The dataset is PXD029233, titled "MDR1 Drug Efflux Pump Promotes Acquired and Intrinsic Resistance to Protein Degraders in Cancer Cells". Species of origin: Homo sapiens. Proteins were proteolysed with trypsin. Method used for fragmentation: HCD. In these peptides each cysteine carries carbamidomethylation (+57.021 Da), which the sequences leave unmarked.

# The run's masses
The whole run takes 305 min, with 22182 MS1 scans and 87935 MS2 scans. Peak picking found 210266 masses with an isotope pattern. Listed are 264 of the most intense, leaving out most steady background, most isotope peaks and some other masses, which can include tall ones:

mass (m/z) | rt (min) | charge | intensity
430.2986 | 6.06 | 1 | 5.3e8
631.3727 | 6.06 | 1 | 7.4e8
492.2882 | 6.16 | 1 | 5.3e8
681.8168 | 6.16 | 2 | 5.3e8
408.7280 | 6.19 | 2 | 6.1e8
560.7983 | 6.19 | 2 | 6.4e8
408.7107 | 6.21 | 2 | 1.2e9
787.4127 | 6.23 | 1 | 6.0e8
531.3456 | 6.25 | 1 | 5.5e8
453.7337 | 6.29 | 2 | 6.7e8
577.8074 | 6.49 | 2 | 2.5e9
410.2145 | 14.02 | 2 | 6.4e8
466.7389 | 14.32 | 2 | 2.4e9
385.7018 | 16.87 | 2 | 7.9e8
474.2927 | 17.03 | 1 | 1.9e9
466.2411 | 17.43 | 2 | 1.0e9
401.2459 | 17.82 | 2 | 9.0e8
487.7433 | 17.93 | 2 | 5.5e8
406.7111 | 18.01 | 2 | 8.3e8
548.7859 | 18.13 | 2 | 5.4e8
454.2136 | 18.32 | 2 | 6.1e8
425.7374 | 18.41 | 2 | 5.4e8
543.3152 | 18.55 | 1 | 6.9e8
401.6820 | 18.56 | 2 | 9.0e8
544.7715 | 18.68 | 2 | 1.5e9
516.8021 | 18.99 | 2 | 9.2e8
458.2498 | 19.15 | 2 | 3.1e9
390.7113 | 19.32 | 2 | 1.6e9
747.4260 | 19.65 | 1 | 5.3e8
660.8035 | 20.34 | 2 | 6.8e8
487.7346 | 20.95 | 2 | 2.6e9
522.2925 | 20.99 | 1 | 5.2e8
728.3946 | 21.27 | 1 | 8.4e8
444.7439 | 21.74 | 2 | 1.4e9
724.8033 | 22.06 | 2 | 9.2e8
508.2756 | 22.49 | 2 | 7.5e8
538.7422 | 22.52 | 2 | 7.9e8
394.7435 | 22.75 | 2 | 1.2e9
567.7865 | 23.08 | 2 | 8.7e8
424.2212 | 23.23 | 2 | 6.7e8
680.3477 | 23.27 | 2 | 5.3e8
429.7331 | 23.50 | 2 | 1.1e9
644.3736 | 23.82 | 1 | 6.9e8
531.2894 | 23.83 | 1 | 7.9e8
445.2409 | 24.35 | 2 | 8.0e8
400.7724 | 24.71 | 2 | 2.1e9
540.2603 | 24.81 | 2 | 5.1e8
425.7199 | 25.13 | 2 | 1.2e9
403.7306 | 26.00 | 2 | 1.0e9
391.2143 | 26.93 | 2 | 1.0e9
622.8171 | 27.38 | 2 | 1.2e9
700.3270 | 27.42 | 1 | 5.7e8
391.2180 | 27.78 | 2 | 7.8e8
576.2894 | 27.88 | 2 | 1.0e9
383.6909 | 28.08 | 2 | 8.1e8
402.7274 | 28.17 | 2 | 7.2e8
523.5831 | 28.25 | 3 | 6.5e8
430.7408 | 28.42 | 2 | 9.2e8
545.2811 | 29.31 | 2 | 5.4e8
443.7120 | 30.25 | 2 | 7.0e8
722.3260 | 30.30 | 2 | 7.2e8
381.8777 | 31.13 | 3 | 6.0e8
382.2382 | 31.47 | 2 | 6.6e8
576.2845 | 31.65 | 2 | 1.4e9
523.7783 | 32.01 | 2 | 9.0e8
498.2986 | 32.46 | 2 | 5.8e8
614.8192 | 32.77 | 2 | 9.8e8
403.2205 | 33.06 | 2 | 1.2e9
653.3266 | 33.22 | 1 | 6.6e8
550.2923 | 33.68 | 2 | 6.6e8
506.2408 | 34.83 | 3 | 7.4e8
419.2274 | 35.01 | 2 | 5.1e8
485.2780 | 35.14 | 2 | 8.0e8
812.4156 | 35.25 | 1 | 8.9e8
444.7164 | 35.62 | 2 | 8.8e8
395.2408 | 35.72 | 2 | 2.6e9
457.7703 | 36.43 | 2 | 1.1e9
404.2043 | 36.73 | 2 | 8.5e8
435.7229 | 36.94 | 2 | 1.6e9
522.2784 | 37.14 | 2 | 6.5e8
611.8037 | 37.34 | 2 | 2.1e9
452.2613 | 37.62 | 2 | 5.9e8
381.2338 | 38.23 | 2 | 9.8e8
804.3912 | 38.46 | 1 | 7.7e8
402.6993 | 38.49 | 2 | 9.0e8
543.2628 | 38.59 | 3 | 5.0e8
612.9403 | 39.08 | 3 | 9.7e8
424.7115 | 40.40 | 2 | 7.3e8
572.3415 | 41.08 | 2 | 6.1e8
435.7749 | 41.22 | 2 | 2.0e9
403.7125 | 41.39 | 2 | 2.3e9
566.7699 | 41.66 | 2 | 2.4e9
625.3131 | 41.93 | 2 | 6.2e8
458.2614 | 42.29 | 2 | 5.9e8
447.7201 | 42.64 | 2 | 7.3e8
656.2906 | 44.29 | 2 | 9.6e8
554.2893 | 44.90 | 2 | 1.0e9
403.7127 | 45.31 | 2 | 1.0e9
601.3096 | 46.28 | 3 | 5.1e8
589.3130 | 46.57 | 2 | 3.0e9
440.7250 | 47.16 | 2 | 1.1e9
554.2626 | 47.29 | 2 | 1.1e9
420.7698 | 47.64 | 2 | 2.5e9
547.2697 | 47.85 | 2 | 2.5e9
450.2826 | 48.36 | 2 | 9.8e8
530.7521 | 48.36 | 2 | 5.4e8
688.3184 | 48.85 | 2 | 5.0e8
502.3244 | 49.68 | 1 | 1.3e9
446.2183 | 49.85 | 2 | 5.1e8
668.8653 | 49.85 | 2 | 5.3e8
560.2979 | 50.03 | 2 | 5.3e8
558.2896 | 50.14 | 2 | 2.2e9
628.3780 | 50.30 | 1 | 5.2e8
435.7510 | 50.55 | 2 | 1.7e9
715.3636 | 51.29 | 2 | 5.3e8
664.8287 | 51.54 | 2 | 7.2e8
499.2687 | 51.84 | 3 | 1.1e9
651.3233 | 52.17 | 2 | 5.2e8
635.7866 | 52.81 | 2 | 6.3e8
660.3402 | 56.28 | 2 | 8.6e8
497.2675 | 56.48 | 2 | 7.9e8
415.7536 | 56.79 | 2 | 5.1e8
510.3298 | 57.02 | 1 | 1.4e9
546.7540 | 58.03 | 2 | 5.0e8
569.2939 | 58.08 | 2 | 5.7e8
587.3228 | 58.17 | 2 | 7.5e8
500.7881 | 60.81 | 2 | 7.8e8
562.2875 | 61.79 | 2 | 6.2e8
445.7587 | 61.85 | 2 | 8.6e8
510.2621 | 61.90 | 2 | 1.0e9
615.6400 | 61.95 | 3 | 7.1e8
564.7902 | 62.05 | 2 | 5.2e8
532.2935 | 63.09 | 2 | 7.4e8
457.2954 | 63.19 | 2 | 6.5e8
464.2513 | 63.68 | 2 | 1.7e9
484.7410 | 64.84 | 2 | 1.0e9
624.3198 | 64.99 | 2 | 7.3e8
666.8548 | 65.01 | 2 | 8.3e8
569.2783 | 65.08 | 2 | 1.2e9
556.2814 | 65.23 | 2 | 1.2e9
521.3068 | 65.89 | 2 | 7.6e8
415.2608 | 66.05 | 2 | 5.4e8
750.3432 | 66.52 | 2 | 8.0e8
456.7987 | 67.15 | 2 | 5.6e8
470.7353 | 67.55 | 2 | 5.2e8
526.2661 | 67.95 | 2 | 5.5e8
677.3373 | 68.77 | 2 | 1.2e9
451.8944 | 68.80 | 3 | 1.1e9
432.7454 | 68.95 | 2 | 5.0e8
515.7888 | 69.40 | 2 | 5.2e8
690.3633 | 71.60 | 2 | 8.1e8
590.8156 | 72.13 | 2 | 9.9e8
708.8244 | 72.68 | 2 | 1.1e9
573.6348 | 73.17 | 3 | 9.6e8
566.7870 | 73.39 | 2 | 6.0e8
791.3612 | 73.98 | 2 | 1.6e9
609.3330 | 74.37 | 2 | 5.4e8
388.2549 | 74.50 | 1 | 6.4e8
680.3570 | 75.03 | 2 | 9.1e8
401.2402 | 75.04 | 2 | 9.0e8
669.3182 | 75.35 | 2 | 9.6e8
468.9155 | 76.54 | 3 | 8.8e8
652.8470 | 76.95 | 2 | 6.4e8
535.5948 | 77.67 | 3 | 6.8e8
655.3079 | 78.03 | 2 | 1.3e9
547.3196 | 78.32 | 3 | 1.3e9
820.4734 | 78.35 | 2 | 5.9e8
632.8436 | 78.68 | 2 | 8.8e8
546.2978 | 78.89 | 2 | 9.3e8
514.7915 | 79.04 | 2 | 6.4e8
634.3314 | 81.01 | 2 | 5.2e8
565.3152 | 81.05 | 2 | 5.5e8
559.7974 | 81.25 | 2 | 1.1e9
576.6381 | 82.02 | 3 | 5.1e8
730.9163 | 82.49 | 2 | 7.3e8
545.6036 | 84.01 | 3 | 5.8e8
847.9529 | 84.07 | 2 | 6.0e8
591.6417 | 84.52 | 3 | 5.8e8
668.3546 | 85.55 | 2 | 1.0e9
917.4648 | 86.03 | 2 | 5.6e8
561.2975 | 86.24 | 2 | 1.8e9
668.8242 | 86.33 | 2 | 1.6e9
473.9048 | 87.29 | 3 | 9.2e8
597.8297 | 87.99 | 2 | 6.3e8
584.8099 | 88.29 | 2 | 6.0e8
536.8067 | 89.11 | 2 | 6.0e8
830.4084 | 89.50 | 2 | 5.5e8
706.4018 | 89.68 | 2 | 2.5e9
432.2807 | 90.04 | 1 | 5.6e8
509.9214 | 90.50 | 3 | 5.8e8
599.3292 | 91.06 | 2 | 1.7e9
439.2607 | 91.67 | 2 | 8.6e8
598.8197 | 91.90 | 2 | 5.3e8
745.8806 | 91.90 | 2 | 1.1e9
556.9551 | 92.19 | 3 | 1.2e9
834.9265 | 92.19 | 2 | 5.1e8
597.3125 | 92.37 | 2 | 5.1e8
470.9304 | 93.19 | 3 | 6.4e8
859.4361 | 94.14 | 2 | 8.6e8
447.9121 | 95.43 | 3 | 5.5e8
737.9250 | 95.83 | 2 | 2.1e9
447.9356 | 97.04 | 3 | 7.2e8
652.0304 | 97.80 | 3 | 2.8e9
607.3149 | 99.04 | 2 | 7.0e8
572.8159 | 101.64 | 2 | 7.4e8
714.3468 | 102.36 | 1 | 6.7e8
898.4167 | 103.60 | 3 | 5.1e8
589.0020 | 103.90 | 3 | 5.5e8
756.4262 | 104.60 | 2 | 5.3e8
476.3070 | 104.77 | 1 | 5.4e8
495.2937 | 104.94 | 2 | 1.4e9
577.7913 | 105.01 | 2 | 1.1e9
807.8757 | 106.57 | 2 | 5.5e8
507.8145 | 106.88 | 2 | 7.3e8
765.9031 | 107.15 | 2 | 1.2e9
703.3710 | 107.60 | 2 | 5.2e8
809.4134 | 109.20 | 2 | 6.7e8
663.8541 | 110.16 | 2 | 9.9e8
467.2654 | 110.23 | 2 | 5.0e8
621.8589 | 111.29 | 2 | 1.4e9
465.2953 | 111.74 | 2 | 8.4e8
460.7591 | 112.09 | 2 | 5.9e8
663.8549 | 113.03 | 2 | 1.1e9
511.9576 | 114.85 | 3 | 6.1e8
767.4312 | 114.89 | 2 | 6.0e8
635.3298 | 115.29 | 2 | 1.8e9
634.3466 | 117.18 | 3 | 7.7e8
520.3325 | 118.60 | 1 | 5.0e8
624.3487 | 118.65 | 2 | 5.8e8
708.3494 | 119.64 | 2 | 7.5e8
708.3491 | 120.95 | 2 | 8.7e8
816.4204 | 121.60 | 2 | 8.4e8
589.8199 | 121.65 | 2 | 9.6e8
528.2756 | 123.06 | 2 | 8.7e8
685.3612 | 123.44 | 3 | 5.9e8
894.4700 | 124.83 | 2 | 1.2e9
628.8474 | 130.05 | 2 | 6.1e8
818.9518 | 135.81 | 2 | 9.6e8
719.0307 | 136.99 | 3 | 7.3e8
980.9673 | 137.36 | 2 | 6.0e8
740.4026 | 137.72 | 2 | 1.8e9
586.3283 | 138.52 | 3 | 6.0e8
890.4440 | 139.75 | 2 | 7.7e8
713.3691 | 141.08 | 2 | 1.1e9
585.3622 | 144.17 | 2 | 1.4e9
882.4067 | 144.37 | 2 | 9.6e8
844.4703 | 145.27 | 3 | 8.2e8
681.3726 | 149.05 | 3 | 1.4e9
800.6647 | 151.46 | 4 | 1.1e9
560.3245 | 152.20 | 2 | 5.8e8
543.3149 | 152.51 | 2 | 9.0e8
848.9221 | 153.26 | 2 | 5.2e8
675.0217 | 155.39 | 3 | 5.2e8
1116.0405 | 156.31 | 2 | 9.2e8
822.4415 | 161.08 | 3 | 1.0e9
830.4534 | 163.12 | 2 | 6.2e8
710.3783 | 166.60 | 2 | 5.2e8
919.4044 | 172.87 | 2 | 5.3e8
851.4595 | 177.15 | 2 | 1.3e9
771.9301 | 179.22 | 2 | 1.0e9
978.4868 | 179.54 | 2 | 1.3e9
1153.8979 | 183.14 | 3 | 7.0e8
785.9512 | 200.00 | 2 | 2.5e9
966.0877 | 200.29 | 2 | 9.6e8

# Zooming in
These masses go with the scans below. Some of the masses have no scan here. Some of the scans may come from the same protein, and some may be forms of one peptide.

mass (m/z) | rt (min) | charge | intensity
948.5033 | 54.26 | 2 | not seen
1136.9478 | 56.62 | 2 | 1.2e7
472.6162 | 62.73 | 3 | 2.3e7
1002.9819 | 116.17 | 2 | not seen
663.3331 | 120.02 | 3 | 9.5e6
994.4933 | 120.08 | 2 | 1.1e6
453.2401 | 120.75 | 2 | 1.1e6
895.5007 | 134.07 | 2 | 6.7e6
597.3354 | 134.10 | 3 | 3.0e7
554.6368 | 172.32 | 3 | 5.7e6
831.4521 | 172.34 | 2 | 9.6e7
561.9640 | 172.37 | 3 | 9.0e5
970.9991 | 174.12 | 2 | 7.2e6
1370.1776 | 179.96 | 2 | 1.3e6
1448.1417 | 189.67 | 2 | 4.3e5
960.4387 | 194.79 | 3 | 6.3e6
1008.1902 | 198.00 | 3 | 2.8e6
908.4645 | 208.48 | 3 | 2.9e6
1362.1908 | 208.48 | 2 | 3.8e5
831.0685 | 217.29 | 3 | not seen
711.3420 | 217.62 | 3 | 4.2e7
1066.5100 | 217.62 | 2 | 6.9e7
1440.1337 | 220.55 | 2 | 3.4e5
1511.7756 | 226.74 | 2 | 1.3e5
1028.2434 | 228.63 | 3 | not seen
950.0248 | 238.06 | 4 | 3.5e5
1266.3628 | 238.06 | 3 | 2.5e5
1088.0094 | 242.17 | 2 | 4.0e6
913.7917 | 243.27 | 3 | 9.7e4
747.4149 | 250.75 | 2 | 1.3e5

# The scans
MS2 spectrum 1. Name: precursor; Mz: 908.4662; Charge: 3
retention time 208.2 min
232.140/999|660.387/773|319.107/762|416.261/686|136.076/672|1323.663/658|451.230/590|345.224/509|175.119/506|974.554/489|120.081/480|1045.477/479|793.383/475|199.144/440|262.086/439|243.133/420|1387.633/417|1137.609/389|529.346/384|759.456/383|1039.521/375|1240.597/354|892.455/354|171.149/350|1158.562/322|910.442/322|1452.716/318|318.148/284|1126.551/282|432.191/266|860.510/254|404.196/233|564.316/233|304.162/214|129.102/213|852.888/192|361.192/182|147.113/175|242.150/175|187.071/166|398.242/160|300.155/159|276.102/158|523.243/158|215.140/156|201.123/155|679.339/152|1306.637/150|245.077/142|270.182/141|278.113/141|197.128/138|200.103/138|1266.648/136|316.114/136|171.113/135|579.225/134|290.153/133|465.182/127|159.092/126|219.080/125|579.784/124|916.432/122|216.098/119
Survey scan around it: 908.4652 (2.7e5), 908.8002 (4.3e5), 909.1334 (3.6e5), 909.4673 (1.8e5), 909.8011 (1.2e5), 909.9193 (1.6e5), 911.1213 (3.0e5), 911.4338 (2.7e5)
Annotated peaks:
y1 +R: 175.119
y2 +G: 232.140
y3 +I: 345.224
y4 +A: 416.261
y5 +L: 529.346
y6 +M: 660.387
y7 +V: 759.456
y8 +T: 860.510
y9 +N: 974.554
y10 +Y: 1137.609
y11 +E: 1266.648
y12 +G: 1323.663
y13 +E: 1452.716
b2 +VV: 199.144
b3 +A: 270.182
b4 +Q: 398.242
b9: 916.432
b10 +E: 1045.477
b11 +I: 1158.562
y12-NH3: 1306.637
a2: 171.149
int. VA: 171.113
int. EG: 187.071
int. AQ: 200.103
int. TV: 201.123
int. EI-CO: 215.140
int. QS: 216.098
int. AIG: 242.150
int. EI: 243.133
int. YN: 278.113
int. IEG: 300.155
int. EGE: 316.114
imm(Y): 136.076
Top hit: VVAQSTNSEEIIEGEYNTVMLAIGR
Est. probability: 0.90
Protein: Thioredoxin reductase 1, cytoplasmic (TXNRD1, Q16881)

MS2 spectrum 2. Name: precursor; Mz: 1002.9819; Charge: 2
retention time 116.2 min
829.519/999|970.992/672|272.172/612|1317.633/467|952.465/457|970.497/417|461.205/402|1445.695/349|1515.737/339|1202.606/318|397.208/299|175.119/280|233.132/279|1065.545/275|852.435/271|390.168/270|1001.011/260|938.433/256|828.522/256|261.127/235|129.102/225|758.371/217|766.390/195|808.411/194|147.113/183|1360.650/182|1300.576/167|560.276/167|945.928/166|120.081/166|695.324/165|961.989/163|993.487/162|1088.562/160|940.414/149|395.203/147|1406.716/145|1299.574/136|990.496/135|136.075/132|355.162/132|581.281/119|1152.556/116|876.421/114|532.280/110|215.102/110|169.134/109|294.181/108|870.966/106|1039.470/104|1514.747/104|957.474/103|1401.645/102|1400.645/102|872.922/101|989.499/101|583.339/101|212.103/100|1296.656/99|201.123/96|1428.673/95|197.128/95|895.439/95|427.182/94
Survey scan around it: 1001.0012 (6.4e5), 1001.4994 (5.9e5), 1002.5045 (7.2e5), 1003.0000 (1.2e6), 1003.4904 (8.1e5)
Annotated peaks:
y1 +R: 175.119
y3 +GY: 395.203
y4 +W: 581.281
y5 +N: 695.324
y6 +L: 808.411
y7 +S: 895.439
y8 +G: 952.465
y9 +I: 1065.545
y10 +H: 1202.606
y11 +N[Deamidated]: 1317.633
y12 +Q: 1445.695
y15^2 +EAV: 872.922
b2 +M[Oxidation]I: 261.127
b3 +E: 390.168
b4 +A: 461.205
b5 +V: 560.276
b8 +QN[Deamidated]H: 940.414
y12-NH3: 1428.673
b2-CH4SO: 197.128
b4-CH4SO: 397.208
b8-CH4SO: 876.421
b9-CH4SO: 989.499
a2: 233.132
a5: 532.280
imm(Y): 136.075
Top hit: M[Oxidation]IEAVQN[Deamidated]HIGSLNWGYR
Est. probability: 0.99
Protein: Thioredoxin reductase 1, cytoplasmic (TXNRD1, Q16881)

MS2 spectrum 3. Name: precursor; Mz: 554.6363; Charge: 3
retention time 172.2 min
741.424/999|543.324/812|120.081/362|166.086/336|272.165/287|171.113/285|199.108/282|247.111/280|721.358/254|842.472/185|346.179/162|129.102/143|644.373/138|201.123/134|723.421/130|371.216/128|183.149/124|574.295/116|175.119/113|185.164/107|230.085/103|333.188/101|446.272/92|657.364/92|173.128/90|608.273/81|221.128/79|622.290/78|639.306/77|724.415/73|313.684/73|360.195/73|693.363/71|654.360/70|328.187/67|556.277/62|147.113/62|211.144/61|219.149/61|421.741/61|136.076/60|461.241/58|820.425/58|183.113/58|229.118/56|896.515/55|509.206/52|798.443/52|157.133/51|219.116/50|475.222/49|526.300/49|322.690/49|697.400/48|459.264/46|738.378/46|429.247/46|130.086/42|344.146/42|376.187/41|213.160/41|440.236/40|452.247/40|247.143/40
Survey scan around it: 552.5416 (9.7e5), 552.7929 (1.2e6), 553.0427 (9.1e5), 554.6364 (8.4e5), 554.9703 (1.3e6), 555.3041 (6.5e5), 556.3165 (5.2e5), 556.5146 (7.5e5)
Annotated peaks:
y1 +R: 175.119
y3 +GT: 333.188
y4 +L: 446.272
y5 +P: 543.324
y5^2: 272.165
y6 +T: 644.373
y6^2: 322.690
y7 +P: 741.424
y7^2: 371.216
y8 +T: 842.472
y8^2: 421.741
b2 +VM[Oxidation]: 247.111
b3 +V: 346.179
b4 +L: 459.264
b5 +D: 574.295
b6 +F: 721.358
b7 +V: 820.425
y4-NH3: 429.247
y5-NH3: 526.300
y6-H2O^2: 313.684
y7-H2O: 723.421
b2-CH4SO: 183.113
b5-H2O: 556.277
b6-CH4SO: 657.364
a2: 219.116
a6: 693.363
int. LG: 171.113
int. VT-CO: 173.128
int. PL-CO: 183.149
int. VL-CO: 185.164
int. TP: 199.108
int. VT: 201.123
int. PL: 211.144
int. VL: 213.160
int. FV-CO: 219.149
int. LD: 229.118
int. FV: 247.143
int. VLD: 328.187
int. M[Oxidation]VL: 360.195
int. LDF: 376.187
int. M[Oxidation]VLD: 475.222
imm(F): 120.081
Top hit: VM[Oxidation]VLDFVTPTPLGTR
Est. probability: 0.99
Protein: Thioredoxin reductase 1, cytoplasmic (TXNRD1, Q16881)

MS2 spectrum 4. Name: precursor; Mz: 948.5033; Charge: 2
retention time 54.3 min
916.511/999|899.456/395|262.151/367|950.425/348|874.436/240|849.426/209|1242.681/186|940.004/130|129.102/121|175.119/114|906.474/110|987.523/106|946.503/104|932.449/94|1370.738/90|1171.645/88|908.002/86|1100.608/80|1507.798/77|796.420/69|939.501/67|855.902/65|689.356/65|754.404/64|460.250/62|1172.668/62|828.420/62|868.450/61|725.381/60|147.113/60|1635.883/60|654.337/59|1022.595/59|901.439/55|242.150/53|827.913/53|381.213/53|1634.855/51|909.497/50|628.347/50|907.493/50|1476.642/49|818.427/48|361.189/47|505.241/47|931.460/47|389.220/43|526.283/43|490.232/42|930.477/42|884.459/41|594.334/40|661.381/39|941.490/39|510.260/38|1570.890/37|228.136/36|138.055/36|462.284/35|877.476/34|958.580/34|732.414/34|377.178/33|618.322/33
Annotated peaks:
y1 +R: 175.119
y2 +S: 262.151
y3 +D: 377.178
y4 +Q: 505.241
y5 +L: 618.322
y6 +A: 689.356
y8 +GQ: 874.436
y9 +L: 987.523
y10 +L: 1100.608
y11 +A: 1171.645
y12 +A: 1242.681
y13 +Q: 1370.738
y14 +H: 1507.798
y14^2: 754.404
y15^2 +M[Oxidation]: 827.913
y16^2 +L: 884.459
b3 +KLM[Oxidation]: 389.220
b4 +H: 526.283
b5 +Q: 654.337
b6 +A: 725.381
b7 +A: 796.420
b8 +L: 909.497
b9 +L: 1022.595
b15: 1634.855
b4-CH4SO: 462.284
b6-CH4SO: 661.381
b7-CH4SO: 732.414
b9-CH4SO: 958.580
p-CH4SO^2: 916.511
p-H2O^2: 939.501
p-NH3^2: 940.004
y15^2 M+1: 828.420
Top hit: KLM[Oxidation]HQAALLGQALQDSR
Est. probability: 0.90
Protein: Thioredoxin reductase 1, cytoplasmic (TXNRD1, Q16881)

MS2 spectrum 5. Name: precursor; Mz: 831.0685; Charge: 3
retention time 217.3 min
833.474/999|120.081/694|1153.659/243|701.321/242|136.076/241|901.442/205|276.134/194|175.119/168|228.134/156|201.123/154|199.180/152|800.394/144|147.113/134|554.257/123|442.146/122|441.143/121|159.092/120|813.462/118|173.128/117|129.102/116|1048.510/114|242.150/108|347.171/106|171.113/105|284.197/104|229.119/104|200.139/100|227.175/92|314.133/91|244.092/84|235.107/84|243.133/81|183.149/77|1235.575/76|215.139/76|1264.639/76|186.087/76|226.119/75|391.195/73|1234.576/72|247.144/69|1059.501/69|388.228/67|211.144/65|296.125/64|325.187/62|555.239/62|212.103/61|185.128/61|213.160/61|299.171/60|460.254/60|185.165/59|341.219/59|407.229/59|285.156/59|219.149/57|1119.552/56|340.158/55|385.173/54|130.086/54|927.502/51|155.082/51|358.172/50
Annotated peaks:
y1 +R: 175.119
y3 +SE: 391.195
y4 +Y: 554.257
y5 +F: 701.321
y6 +V: 800.394
y7 +T: 901.442
y8 +F: 1048.510
y9 +A: 1119.552
y10 +D: 1234.576
b3 +AGF: 276.134
b4 +A: 347.171
b5 +L: 460.254
b11: 1059.501
int. GIA: 242.150
int. PTD-H2O: 296.125
int. IAN: 299.171
int. PTD: 314.133
int. PTDA: 385.173
imm(F): 120.081
imm(Y): 136.076
y10 M+1: 1235.575
Top hit: AGFALDEGIANPTDAFTVFYSER
Est. probability: 0.99
Protein: Aminoacylase-1 (ACY1, Q03154)

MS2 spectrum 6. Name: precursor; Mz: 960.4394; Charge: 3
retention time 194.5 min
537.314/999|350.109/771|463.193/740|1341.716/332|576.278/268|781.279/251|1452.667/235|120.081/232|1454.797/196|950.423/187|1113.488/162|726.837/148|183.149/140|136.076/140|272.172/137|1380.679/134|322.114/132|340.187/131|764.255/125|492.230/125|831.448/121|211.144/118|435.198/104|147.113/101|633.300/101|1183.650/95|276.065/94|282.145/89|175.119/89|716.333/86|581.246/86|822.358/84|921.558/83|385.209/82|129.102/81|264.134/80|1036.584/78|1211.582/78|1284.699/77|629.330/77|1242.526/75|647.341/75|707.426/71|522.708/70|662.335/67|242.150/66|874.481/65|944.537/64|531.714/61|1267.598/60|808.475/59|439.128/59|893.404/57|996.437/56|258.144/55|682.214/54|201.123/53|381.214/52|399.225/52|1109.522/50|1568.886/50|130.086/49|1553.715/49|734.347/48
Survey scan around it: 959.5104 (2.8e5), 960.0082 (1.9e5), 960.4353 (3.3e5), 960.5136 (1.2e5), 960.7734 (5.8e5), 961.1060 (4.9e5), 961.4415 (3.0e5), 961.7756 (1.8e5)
Annotated peaks:
y1 +K: 147.113
y4 +SEE: 492.230
y6 +GL: 662.335
y7 +C: 822.358
y8 +A: 893.404
y9 +G: 950.423
y10 +Y: 1113.488
y11 +E: 1242.526
y13 +PL: 1452.667
y13^2: 726.837
y14 +T: 1553.715
b2 +CD: 276.065
b3 +Y: 439.128
b5 +EN: 682.214
b6 +V: 781.279
y1-H2O: 129.102
y1-NH3: 130.086
y2-H2O: 258.144
b6-NH3: 764.255
int. PLE: 340.187
int. VPTT: 399.225
int. PTTVFT: 647.341
imm(F): 120.081
imm(Y): 136.076
Top hit: CDYENVPTTVFTPLEYGACGLSEEK
Est. probability: 0.90
Protein: Thioredoxin reductase 1, cytoplasmic (TXNRD1, Q16881)

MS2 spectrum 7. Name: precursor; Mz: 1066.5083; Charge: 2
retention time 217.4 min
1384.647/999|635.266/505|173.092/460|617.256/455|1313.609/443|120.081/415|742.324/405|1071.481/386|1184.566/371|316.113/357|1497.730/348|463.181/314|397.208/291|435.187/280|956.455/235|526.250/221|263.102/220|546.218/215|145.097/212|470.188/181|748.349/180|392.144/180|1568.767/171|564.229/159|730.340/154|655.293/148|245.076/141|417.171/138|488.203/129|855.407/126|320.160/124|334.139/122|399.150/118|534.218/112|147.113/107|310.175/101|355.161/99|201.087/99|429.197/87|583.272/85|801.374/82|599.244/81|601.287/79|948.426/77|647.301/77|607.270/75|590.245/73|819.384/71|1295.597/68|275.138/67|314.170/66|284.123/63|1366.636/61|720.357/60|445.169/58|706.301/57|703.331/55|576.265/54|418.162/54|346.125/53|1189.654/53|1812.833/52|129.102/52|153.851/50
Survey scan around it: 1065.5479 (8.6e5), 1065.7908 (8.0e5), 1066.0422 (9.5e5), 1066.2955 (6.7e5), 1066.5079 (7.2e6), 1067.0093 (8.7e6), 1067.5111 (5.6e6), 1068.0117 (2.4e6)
Annotated peaks:
y1 +K: 147.113
y2 +Y: 310.175
y3 +S: 397.208
y4 +E: 526.250
y5 +E: 655.293
y6 +S: 742.324
y7 +L: 855.407
y8 +T: 956.455
y9 +D: 1071.481
y10 +L: 1184.566
y11 +E: 1313.609
y12 +A: 1384.647
y13 +I: 1497.730
y14 +A: 1568.767
y16 +DE: 1812.833
b2 +TA: 173.092
b3 +F: 320.160
b4 +D: 435.187
b5 +E: 564.229
b6 +A: 635.266
b7 +I: 748.349
b8 +A: 819.384
b9 +E: 948.426
y1-H2O: 129.102
y11-H2O: 1295.597
y12-H2O: 1366.636
b5-H2O: 546.218
b6-H2O: 617.256
b7-H2O: 730.340
b8-H2O: 801.374
a2: 145.097
a6: 607.270
a7: 720.357
int. EA: 201.087
int. DE: 245.076
int. FD: 263.102
int. EAI: 314.170
int. DEA: 316.113
int. AFD: 334.139
int. SEE: 346.125
int. FDE: 392.144
int. DEAI: 429.197
int. AFDE: 463.181
imm(F): 120.081
Top hit: TAFDEAIAELDTLSEESYK
Est. probability: 0.90
Protein: 14-3-3 protein zeta/delta (YWHAZ, P63104)

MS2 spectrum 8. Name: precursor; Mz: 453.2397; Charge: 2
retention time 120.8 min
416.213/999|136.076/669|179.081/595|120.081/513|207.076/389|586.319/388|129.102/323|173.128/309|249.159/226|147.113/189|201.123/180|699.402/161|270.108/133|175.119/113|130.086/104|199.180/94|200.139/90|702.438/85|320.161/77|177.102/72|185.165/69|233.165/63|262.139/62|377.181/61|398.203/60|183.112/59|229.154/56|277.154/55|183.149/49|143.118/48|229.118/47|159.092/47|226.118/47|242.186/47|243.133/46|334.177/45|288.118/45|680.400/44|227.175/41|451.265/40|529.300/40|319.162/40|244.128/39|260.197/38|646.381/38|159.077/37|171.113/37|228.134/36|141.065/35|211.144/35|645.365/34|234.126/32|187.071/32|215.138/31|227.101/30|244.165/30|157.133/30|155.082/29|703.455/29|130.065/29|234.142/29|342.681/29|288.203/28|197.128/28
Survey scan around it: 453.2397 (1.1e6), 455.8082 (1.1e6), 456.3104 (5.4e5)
Annotated peaks:
y1 +K: 147.113
y2 +D: 262.139
y3 +G: 319.162
y4 +P: 416.213
y5 +I: 529.300
y6 +G: 586.319
y7 +L: 699.402
b1 +[Carbamyl]-Y: 207.076
b2 +L: 320.161
b3 +G: 377.181
y1-H2O: 129.102
y1-NH3: 130.086
y2-H2O: 244.128
y4-H2O: 398.203
a1: 179.081
int. LG-CO: 143.118
int. PG: 155.082
int. LG: 171.113
int. IP-CO: 183.149
int. IP: 211.144
int. PGD: 270.108
imm(Y): 136.076
Top hit: [Carbamyl]-YLGIPGDK
Est. probability: 0.90
Protein: Thioredoxin reductase 1, cytoplasmic (TXNRD1, Q16881)

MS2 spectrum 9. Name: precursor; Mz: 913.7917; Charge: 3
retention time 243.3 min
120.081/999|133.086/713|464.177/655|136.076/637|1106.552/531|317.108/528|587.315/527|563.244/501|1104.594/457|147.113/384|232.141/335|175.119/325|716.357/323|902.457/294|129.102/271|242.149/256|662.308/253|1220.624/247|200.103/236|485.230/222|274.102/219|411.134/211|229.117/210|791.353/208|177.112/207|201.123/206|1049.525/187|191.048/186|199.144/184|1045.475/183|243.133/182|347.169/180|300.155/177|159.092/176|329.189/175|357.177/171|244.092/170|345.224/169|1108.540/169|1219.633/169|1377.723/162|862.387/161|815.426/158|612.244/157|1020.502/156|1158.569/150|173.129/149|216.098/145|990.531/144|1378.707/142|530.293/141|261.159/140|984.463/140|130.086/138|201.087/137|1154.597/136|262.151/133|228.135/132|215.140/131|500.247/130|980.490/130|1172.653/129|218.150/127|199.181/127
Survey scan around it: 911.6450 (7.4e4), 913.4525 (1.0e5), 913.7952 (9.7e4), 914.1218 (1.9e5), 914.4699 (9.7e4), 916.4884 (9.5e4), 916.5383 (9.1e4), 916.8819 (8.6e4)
Compared with scan 1, the neutral mass is about 15.98 Da heavier. Shared peaks include scan 1's b2, b10, b11, y1, y2 and y3. Moved by the same mass: that scan's y9 to 990.531.
Annotated peaks:
y1 +R: 175.119
y2 +G: 232.141
y3 +I: 345.224
y9: 990.531
y18^2: 1020.502
b2 +VV: 199.144
b10: 1045.475
b11 +I: 1158.569
imm(Y): 136.076
Top hit: VVAQSTNSEEIIEGEYNTVM[Oxidation]LAIGR
Est. probability: 0.90
Protein: Thioredoxin reductase 1, cytoplasmic (TXNRD1, Q16881)

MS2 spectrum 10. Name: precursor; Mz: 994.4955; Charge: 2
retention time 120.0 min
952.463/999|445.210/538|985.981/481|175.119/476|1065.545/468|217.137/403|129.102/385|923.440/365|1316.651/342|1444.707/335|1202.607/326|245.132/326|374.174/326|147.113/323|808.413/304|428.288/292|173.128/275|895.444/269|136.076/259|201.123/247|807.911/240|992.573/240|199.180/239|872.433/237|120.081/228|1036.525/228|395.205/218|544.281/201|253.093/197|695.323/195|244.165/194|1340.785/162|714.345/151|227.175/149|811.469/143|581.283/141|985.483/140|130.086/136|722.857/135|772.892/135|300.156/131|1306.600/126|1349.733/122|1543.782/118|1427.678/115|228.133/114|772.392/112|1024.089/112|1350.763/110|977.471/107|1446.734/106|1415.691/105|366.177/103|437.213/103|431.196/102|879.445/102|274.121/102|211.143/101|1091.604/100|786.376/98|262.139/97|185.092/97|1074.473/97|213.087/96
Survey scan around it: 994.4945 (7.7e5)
Compared with scan 2, the neutral mass is about 16.97 Da lighter. The peaks in common include that scan's y3, y4, y5, y6, y7, y8, y9 and y10. Moved by the same mass: that scan's b8 to 923.440.
Annotated peaks:
y1 +R: 175.119
y3 +GY: 395.205
y4 +W: 581.283
y5 +N: 695.323
y6 +L: 808.413
y7 +S: 895.444
y8 +G: 952.463
y9 +I: 1065.545
y10 +H: 1202.607
y11 +N: 1316.651
y12 +Q: 1444.707
y12^2: 722.857
y13 +V: 1543.782
y13^2: 772.392
y14^2 +A: 807.911
y15^2 +E: 872.433
b2 +MI: 245.132
b3 +E: 374.174
b4 +A: 445.210
b5 +V: 544.281
b7 +QN: 786.376
b8 +H: 923.440
b9 +I: 1036.525
y12-NH3: 1427.678
y12-NH3^2: 714.345
a2: 217.137
p-H2O^2: 985.483
p-NH3^2: 985.981
int. SL-CO: 173.128
int. SL: 201.123
int. VQ: 228.133
int. EAV: 300.156
imm(Y): 136.076
y13^2 M+1: 772.892
Top hit: MIEAVQNHIGSLNWGYR
Est. probability: 0.99
Protein: Thioredoxin reductase 1, cytoplasmic (TXNRD1, Q16881)

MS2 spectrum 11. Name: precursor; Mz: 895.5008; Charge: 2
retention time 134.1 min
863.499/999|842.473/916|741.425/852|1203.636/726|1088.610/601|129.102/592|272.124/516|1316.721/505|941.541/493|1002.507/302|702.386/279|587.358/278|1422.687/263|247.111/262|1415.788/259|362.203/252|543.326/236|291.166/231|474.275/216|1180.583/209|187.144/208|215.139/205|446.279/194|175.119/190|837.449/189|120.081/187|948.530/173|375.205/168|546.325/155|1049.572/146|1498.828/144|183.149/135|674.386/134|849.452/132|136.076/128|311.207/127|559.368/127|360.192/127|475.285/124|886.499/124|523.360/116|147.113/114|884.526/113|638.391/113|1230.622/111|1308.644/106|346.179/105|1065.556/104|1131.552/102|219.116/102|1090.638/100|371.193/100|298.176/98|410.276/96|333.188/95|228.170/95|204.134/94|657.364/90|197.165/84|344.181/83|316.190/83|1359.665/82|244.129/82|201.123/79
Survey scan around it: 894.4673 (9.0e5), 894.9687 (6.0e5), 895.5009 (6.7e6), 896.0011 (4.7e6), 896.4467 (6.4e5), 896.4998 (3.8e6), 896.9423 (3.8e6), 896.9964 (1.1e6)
Against scan 3, this peptide measures about 128.10 Da heavier. Shared peaks include that scan's y1, y3, y5, y7 and y8. Shifted by that mass: scan 3's b2 to 375.205 (b3 here), b3 to 474.275 (b4 here), b4 to 587.358 (b5 here), b5 to 702.386 (b6 here), b6 to 849.452 (b7 here).
Annotated peaks:
y1 +R: 175.119
y3 +GT: 333.188
y5 +PL: 543.326
y7 +PT: 741.425
y8 +T: 842.473
y9 +V: 941.541
y10 +F: 1088.610
y11 +D: 1203.636
y12 +L: 1316.721
y13 +V: 1415.788
b2 +KV: 228.170
b3 +M[Oxidation]: 375.205
b4 +V: 474.275
b5 +L: 587.358
b6 +D: 702.386
b7 +F: 849.452
b8 +V: 948.530
b9 +T: 1049.572
y14-CH4SO: 1498.828
b3-CH4SO: 311.207
b4-CH4SO: 410.276
b5-CH4SO: 523.360
b6-CH4SO: 638.391
b8-CH4SO: 884.526
a4: 446.279
a6: 674.386
p-CH4SO^2: 863.499
p-H2O^2: 886.499
int. VT: 201.123
int. VM[Oxidation]-CO: 219.116
int. VM[Oxidation]: 247.111
int. VTP: 298.176
int. VM[Oxidation]V: 346.179
int. M[Oxidation]VL: 360.192
imm(F): 120.081
Top hit: KVM[Oxidation]VLDFVTPTPLGTR
Est. probability: 0.99
Protein: Thioredoxin reductase 1, cytoplasmic (TXNRD1, Q16881)

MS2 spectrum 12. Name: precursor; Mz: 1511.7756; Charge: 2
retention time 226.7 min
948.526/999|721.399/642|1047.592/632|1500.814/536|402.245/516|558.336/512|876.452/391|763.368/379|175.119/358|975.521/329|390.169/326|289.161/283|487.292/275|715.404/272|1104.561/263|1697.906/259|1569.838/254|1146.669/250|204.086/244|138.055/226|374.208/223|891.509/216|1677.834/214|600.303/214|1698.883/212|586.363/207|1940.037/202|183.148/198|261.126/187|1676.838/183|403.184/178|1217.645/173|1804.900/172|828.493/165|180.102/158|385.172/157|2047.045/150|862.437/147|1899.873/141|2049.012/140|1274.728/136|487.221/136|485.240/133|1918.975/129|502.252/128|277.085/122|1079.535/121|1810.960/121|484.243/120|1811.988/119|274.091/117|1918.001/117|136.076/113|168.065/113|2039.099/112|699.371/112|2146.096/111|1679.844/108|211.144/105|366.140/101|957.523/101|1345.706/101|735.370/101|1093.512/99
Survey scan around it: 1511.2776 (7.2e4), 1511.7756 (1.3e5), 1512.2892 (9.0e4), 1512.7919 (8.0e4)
Annotated peaks: none
Top hit: unidentified

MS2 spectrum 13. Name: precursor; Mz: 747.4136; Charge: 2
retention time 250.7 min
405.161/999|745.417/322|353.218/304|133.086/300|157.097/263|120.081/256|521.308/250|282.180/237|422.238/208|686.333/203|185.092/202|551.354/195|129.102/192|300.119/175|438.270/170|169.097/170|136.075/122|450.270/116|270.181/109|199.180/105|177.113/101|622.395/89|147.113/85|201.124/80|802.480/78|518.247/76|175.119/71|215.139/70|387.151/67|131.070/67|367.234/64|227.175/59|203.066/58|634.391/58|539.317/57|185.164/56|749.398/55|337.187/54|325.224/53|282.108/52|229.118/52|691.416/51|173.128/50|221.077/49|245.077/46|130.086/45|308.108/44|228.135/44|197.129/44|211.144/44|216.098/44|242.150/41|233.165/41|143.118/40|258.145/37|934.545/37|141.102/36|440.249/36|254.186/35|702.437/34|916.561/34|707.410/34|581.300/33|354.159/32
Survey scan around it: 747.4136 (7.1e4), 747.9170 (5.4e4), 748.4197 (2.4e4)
Annotated peaks:
y2 +DS: 221.077
y3 +S: 308.108
y4 +P: 405.161
y5 +L: 518.247
y7 +PA: 686.333
b1 +[Carbamyl]-L: 157.097
b2 +L: 270.181
b3 +P: 367.234
b4 +A: 438.270
b5 +L: 551.354
b6 +A: 622.395
y2-H2O: 203.066
y4-H2O: 387.151
b7-H2O: 691.416
a1: 129.102
int. ASV: 258.145
int. PSD-H2O: 282.108
int. LPA: 282.180
int. PSD: 300.119
int. PALA: 353.218
int. PALAS: 440.249
int. PALASV: 539.317
Top hit: [Carbamyl]-LLPALASVPALPSDS
Est. probability: 0.90
Protein: Aminoacylase-1 (ACY1, Q03154)

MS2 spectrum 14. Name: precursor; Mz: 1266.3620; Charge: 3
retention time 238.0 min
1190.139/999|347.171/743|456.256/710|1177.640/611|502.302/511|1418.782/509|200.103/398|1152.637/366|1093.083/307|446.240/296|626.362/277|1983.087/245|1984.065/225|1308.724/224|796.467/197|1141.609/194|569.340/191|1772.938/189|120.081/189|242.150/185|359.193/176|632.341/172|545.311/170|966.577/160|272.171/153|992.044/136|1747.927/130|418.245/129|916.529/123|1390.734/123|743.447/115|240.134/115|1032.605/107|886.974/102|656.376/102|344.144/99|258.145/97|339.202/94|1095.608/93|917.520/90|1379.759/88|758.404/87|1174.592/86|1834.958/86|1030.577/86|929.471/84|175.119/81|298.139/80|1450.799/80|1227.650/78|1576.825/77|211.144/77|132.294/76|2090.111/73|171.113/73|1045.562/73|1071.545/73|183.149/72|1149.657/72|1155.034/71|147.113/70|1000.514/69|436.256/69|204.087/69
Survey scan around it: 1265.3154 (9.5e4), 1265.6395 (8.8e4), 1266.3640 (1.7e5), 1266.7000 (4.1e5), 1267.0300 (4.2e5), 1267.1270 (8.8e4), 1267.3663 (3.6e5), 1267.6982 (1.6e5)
Annotated peaks:
y1 +R: 175.119
y2 +P: 272.171
y4 +PS: 456.256
y5 +L: 569.340
y6 +G: 626.362
y8 +GL: 796.467
y10 +GL: 966.577
y11 +E: 1095.608
y12 +G: 1152.637
y14 +GV: 1308.724
y15 +A: 1379.759
y16 +A: 1450.799
y19 +PAE: 1747.927
y20 +S: 1834.958
y24^2: 1093.083
y25^2 +P: 1141.609
y26^2 +P: 1190.139
b2 +LQ: 242.150
b3 +P: 339.202
b4 +P: 436.256
b7 +PPL: 743.447
b14: 1418.782
b4-H2O: 418.245
int. GL: 171.113
int. PL-CO: 183.149
int. AAG: 200.103
int. PL: 211.144
int. PAE: 298.139
int. PPPPG: 446.240
int. PPPPL: 502.302
int. PPPPGV: 545.311
imm(F): 120.081
Top hit: LQPPPPLPFGLGGFPPPPGVSPAEAAGVGEGLGLGLPSPR
Est. probability: 0.90
Protein: Proline-rich protein PRCC (PRCC, Q92733)

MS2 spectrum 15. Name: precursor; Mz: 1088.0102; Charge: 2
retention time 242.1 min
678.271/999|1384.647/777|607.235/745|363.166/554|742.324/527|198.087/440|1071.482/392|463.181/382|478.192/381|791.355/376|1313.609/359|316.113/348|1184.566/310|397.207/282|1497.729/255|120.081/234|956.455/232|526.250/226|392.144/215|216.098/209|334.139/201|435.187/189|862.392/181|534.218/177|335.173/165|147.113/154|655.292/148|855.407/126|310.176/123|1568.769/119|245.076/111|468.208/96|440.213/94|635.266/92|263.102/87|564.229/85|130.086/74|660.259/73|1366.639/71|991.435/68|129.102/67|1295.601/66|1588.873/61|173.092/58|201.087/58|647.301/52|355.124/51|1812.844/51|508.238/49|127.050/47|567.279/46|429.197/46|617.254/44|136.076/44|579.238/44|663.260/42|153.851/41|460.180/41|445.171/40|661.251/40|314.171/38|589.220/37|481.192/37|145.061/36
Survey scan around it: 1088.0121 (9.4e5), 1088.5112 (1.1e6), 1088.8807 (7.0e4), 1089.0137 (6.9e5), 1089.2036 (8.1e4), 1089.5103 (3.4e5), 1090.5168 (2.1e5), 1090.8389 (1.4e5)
Relative to scan 7, this peptide measures about 43.00 Da heavier. Recurring here: that scan's y8, y9, y10, y11, y12, y13, y14 and y16. Shifted by that mass: scan 7's b2 to 216.098, b3 to 363.166, b4 to 478.192, b5 to 607.235, b6 to 678.271.
Annotated peaks:
y1 +K: 147.113
y2 +Y: 310.176
y3 +S: 397.207
y4 +E: 526.250
y5 +E: 655.292
y6 +S: 742.324
y7 +L: 855.407
y8 +T: 956.455
y9 +D: 1071.482
y10 +L: 1184.566
y11 +E: 1313.609
y12 +A: 1384.647
y13 +I: 1497.729
y14 +A: 1568.769
y16 +DE: 1812.844
b1 +[Carbamyl]-T: 145.061
b2 +A: 216.098
b3 +F: 363.166
b4 +D: 478.192
b5 +E: 607.235
b6 +A: 678.271
b7 +I: 791.355
b8 +A: 862.392
b9 +E: 991.435
y1-H2O: 129.102
y1-NH3: 130.086
y4-H2O: 508.238
y11-H2O: 1295.601
y12-H2O: 1366.639
b2-H2O: 198.087
b4-H2O: 460.180
b5-H2O: 589.220
b6-H2O: 660.259
a3: 335.173
a5: 579.238
int. EA-CO: 173.092
int. EA: 201.087
int. DE: 245.076
int. FD: 263.102
int. EAI: 314.171
int. DEA: 316.113
int. AFD: 334.139
int. FDE: 392.144
int. DEAI: 429.197
int. AFDE: 463.181
imm(F): 120.081
imm(Y): 136.076
Top hit: [Carbamyl]-TAFDEAIAELDTLSEESYK
Est. probability: 0.90
Protein: 14-3-3 protein zeta/delta (YWHAZ, P63104)

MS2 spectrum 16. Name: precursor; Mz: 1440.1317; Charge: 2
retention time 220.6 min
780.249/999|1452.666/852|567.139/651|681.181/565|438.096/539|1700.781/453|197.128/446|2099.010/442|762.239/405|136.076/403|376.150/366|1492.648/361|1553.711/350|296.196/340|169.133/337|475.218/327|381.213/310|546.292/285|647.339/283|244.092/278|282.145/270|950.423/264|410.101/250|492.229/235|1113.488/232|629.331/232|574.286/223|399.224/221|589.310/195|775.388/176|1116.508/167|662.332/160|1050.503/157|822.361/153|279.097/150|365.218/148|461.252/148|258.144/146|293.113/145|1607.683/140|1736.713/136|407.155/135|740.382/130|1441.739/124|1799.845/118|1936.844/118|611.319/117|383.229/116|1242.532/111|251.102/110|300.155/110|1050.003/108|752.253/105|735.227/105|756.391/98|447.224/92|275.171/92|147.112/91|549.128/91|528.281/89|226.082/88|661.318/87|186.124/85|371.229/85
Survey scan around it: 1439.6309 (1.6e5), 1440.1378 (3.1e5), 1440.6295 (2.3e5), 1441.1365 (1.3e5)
The same neutral mass as scan 6, at another charge, but 26 min later. Shared peaks include scan 6's y4, y6, y7, y9, y10, y11, y13 and y14.
Annotated peaks:
y1 +K: 147.112
y4 +SEE: 492.229
y6 +GL: 662.332
y7 +C: 822.361
y9 +GA: 950.423
y10 +Y: 1113.488
y11 +E: 1242.532
y13 +PL: 1452.666
y14 +T: 1553.711
y15 +F: 1700.781
y16 +V: 1799.845
y19 +PTT: 2099.010
y19^2: 1050.003
y2-H2O: 258.144
int. PTT-H2O: 282.145
int. PTT: 300.155
int. VPTT: 399.224
int. YEN: 407.155
int. PTTVF: 546.292
int. PTTVFT: 647.339
imm(Y): 136.076
y19^2 M+1: 1050.503
Top hit: CDYENVPTTVFTPLEYGACGLSEEK
Est. probability: 0.90
Protein: Thioredoxin reductase 1, cytoplasmic (TXNRD1, Q16881)

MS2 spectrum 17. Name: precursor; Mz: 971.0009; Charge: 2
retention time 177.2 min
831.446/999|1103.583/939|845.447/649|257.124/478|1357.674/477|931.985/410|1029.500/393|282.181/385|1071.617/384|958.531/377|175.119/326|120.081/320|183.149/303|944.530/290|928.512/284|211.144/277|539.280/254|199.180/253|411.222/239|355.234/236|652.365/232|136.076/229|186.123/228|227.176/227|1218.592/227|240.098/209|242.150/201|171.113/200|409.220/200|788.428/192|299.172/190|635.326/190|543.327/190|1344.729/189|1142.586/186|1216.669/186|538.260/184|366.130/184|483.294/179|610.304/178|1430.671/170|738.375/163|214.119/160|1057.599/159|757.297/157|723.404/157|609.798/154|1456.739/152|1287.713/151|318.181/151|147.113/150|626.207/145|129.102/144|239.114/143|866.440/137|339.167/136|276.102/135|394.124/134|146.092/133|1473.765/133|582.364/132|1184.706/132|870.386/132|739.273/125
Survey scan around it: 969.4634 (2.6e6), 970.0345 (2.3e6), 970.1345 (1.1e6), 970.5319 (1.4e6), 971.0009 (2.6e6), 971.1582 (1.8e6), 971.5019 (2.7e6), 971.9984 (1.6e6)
Annotated peaks:
y1 +K: 147.113
y10: 788.428
y11 +G: 845.447
y12 +I: 958.531
y13 +I: 1071.617
y14 +I: 1184.706
b3 +SYD: 366.130
b6 +YDL: 757.297
b7 +I: 870.386
y1-H2O: 129.102
b5-H2O: 626.207
imm(Y): 136.076
Top hit: SYDYDLIIIGGGSGGLAAAK
Est. probability: 0.90
Protein: Thioredoxin reductase 1, cytoplasmic (TXNRD1, Q16881)

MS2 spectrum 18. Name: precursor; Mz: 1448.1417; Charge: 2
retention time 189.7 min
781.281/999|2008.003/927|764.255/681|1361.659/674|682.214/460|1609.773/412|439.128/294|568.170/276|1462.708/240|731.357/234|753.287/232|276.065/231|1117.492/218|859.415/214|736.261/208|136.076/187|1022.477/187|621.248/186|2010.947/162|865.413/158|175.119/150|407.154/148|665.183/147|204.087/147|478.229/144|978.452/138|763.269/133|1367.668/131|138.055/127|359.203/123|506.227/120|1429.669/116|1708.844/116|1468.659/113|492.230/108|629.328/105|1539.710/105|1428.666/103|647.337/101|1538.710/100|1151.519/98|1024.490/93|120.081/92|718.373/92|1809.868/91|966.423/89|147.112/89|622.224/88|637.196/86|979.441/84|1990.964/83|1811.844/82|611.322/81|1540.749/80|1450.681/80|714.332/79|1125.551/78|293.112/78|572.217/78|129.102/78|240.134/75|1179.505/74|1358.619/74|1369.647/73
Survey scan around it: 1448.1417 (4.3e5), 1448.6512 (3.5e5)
Annotated peaks: none
Top hit: no reliable match

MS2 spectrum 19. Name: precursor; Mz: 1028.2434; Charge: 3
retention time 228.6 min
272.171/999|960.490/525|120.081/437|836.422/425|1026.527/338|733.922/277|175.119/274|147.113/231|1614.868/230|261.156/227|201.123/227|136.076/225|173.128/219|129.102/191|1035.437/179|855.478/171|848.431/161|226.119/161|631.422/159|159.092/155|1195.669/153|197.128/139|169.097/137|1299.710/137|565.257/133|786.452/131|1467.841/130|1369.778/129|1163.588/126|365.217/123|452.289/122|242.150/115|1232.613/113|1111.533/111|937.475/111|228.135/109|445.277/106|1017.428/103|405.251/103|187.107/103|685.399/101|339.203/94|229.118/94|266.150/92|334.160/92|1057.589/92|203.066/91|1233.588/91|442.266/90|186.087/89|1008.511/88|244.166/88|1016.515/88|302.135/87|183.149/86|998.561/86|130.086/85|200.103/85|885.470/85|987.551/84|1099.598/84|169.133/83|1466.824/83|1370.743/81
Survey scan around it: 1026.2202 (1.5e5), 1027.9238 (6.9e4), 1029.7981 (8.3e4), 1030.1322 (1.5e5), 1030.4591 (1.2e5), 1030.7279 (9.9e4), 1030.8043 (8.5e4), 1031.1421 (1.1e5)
Annotated peaks:
y1 +R: 175.119
y2 +P: 272.171
y8: 836.422
y13: 1369.778
y13^2: 685.399
y14 +P: 1466.824
y14^2: 733.922
b3 +GPA: 226.119
b4 +L: 339.203
b5 +L: 452.289
b13: 1299.710
b16 +PAF: 1614.868
int. LPPP: 405.251
int. PPPTGD: 565.257
imm(F): 120.081
Top hit: GPALLPPPPQM[Oxidation]LAPAFPPPLLLPPPTGDPR isolated at M+2
Est. probability: 0.85
Protein: Proline-rich protein PRCC (PRCC, Q92733)

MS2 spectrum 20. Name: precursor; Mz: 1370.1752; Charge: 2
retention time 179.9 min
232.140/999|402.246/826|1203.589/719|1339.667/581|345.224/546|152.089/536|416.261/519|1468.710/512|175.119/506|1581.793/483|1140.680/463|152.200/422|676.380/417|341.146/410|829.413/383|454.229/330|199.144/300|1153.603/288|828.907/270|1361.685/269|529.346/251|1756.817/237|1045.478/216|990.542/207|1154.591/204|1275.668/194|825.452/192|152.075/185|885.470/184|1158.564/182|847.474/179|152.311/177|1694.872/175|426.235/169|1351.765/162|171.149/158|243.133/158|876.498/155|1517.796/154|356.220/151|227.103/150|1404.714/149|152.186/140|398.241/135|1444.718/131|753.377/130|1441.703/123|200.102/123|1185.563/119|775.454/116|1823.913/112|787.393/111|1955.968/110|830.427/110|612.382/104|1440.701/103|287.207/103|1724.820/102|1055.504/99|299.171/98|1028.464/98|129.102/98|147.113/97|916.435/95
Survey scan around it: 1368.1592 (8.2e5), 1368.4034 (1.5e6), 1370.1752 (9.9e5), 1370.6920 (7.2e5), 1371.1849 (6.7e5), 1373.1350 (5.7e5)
Same neutral mass as scan 9, in a different charge state, but 63 min earlier. The peaks in common include scan 9's b2, b10, b11, y1, y2, y3 and y9.
Annotated peaks:
y1 +R: 175.119
y2 +G: 232.140
y3 +I: 345.224
y4 +A: 416.261
y5 +L: 529.346
y6 +M[Oxidation]: 676.380
y7 +V: 775.454
y8 +T: 876.498
y9 +N: 990.542
y10 +Y: 1153.603
y12 +GE: 1339.667
y13 +E: 1468.710
y14 +I: 1581.793
y15 +I: 1694.872
y16 +E: 1823.913
b2 +VV: 199.144
b4 +AQ: 398.241
b8: 787.393
b9 +E: 916.435
b10 +E: 1045.478
b11 +I: 1158.564
y6-CH4SO: 612.382
y12-CH4SO: 1275.668
y13-CH4SO: 1404.714
y14-CH4SO: 1517.796
a2: 171.149
int. AQ: 200.102
int. EI: 243.133
int. VAQ: 299.171
int. EII: 356.220
Top hit: VVAQSTNSEEIIEGEYNTVM[Oxidation]LAIGR
Est. probability: 0.99
Protein: Thioredoxin reductase 1, cytoplasmic (TXNRD1, Q16881)

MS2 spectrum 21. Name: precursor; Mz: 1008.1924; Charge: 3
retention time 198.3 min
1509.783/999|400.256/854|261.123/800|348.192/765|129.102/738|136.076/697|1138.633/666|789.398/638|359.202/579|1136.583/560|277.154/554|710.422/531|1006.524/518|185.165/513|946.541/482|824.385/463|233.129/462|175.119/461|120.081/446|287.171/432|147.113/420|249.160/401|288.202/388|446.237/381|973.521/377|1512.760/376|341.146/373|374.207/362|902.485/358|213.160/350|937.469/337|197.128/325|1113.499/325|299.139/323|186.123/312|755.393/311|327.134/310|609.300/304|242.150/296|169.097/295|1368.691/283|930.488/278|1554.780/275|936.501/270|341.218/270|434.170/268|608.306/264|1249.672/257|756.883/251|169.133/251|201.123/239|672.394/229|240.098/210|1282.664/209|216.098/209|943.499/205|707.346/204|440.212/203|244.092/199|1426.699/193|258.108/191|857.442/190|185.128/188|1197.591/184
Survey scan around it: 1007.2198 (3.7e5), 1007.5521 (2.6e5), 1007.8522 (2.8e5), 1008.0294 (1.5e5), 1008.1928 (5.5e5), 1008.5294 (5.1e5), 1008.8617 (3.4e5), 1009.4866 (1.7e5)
Annotated peaks:
y1 +K: 147.113
y7: 789.398
y8 +I: 902.485
y9 +A: 973.521
y10 +Y: 1136.583
y11 +I: 1249.672
y13 +PY: 1509.783
y13^2: 755.393
b3 +TGK: 287.171
b4 +I: 400.256
b5^2 +P: 249.160
b13^2: 707.346
b14 +V: 1512.760
b14^2: 756.883
y1-H2O: 129.102
int. AIG: 242.150
int. IYA: 348.192
int. PYI: 374.207
int. PYIYA: 608.306
imm(Y): 136.076
Top hit: TGKIPVTDEEQTNVPYIYAIGDILEDK isolated at M+1
Est. probability: 0.90
Protein: Thioredoxin reductase 1, cytoplasmic (TXNRD1, Q16881)

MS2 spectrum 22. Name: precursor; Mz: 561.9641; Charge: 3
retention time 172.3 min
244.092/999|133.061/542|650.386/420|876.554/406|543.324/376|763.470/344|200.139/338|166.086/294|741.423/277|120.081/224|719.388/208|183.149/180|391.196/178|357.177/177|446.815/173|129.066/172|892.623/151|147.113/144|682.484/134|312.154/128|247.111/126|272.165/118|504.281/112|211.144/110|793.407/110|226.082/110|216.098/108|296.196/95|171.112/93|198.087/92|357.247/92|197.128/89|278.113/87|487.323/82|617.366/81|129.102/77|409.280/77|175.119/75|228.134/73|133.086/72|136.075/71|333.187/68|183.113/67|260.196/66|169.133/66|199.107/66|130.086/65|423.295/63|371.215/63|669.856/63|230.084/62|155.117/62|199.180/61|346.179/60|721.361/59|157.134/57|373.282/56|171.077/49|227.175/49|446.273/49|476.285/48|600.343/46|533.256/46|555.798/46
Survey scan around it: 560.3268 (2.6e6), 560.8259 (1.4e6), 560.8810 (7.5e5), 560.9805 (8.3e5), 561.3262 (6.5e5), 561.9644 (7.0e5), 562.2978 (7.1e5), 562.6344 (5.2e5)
Annotated peaks: none
Top hit: no reliable match

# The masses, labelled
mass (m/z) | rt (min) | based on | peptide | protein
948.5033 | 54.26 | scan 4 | KLM[Oxidation]HQAALLGQALQDSR | TXNRD1
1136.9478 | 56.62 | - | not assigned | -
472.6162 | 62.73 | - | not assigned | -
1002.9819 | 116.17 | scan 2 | M[Oxidation]IEAVQN[Deamidated]HIGSLNWGYR | TXNRD1
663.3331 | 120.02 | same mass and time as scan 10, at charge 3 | MIEAVQNHIGSLNWGYR | TXNRD1
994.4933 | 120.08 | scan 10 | MIEAVQNHIGSLNWGYR | TXNRD1
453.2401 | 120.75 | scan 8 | [Carbamyl]-YLGIPGDK | TXNRD1
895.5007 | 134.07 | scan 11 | KVM[Oxidation]VLDFVTPTPLGTR | TXNRD1
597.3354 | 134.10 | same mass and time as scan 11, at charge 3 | KVM[Oxidation]VLDFVTPTPLGTR | TXNRD1
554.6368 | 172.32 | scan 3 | VM[Oxidation]VLDFVTPTPLGTR | TXNRD1
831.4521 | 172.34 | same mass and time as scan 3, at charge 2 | VM[Oxidation]VLDFVTPTPLGTR | TXNRD1
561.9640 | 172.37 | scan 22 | not assigned | -
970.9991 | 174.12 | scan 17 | SYDYDLIIIGGGSGGLAAAK | TXNRD1
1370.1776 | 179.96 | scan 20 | VVAQSTNSEEIIEGEYNTVM[Oxidation]LAIGR | TXNRD1
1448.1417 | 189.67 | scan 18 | not assigned | -
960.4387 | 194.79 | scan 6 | CDYENVPTTVFTPLEYGACGLSEEK | TXNRD1
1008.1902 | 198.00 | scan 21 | TGKIPVTDEEQTNVPYIYAIGDILEDK isolated at M+1 | TXNRD1
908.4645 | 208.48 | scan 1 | VVAQSTNSEEIIEGEYNTVMLAIGR | TXNRD1
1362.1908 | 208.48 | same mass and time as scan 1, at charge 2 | VVAQSTNSEEIIEGEYNTVMLAIGR | TXNRD1
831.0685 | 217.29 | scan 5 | AGFALDEGIANPTDAFTVFYSER | ACY1
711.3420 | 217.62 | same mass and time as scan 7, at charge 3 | TAFDEAIAELDTLSEESYK | YWHAZ
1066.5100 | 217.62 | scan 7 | TAFDEAIAELDTLSEESYK | YWHAZ
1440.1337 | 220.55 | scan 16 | CDYENVPTTVFTPLEYGACGLSEEK | TXNRD1
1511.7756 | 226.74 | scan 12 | not assigned | -
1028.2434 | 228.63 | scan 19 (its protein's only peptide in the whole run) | GPALLPPPPQM[Oxidation]LAPAFPPPLLLPPPTGDPR isolated at M+2 | PRCC (rests on one peptide)
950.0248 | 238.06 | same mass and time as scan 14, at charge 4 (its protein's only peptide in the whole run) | LQPPPPLPFGLGGFPPPPGVSPAEAAGVGEGLGLGLPSPR | PRCC (rests on one peptide)
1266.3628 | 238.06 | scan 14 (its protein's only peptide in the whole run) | LQPPPPLPFGLGGFPPPPGVSPAEAAGVGEGLGLGLPSPR | PRCC (rests on one peptide)
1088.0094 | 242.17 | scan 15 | [Carbamyl]-TAFDEAIAELDTLSEESYK | YWHAZ
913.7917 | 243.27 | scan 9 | VVAQSTNSEEIIEGEYNTVM[Oxidation]LAIGR | TXNRD1
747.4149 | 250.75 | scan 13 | [Carbamyl]-LLPALASVPALPSDS | ACY1

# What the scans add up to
- Scans 1, 2, 3, 4, 6, 8, 9, 10, 11, 16, 17, 20 and 21: 9 peptides of Thioredoxin reductase 1, cytoplasmic (TXNRD1, Q16881). These scans cover residues 160-179, 187-202, 218-234, 251-267, 317-324, 419-443, 463-489 and 515-539 of its 649 residues.
- Scans 5 and 13: 2 peptides of Aminoacylase-1 (ACY1, Q03154). These scans cover residues 169-191 and 394-408 of its 408 residues.
- Scans 14 and 19: 2 peptides of Proline-rich protein PRCC (PRCC, Q92733). These scans cover residues 47-116 of its 491 residues.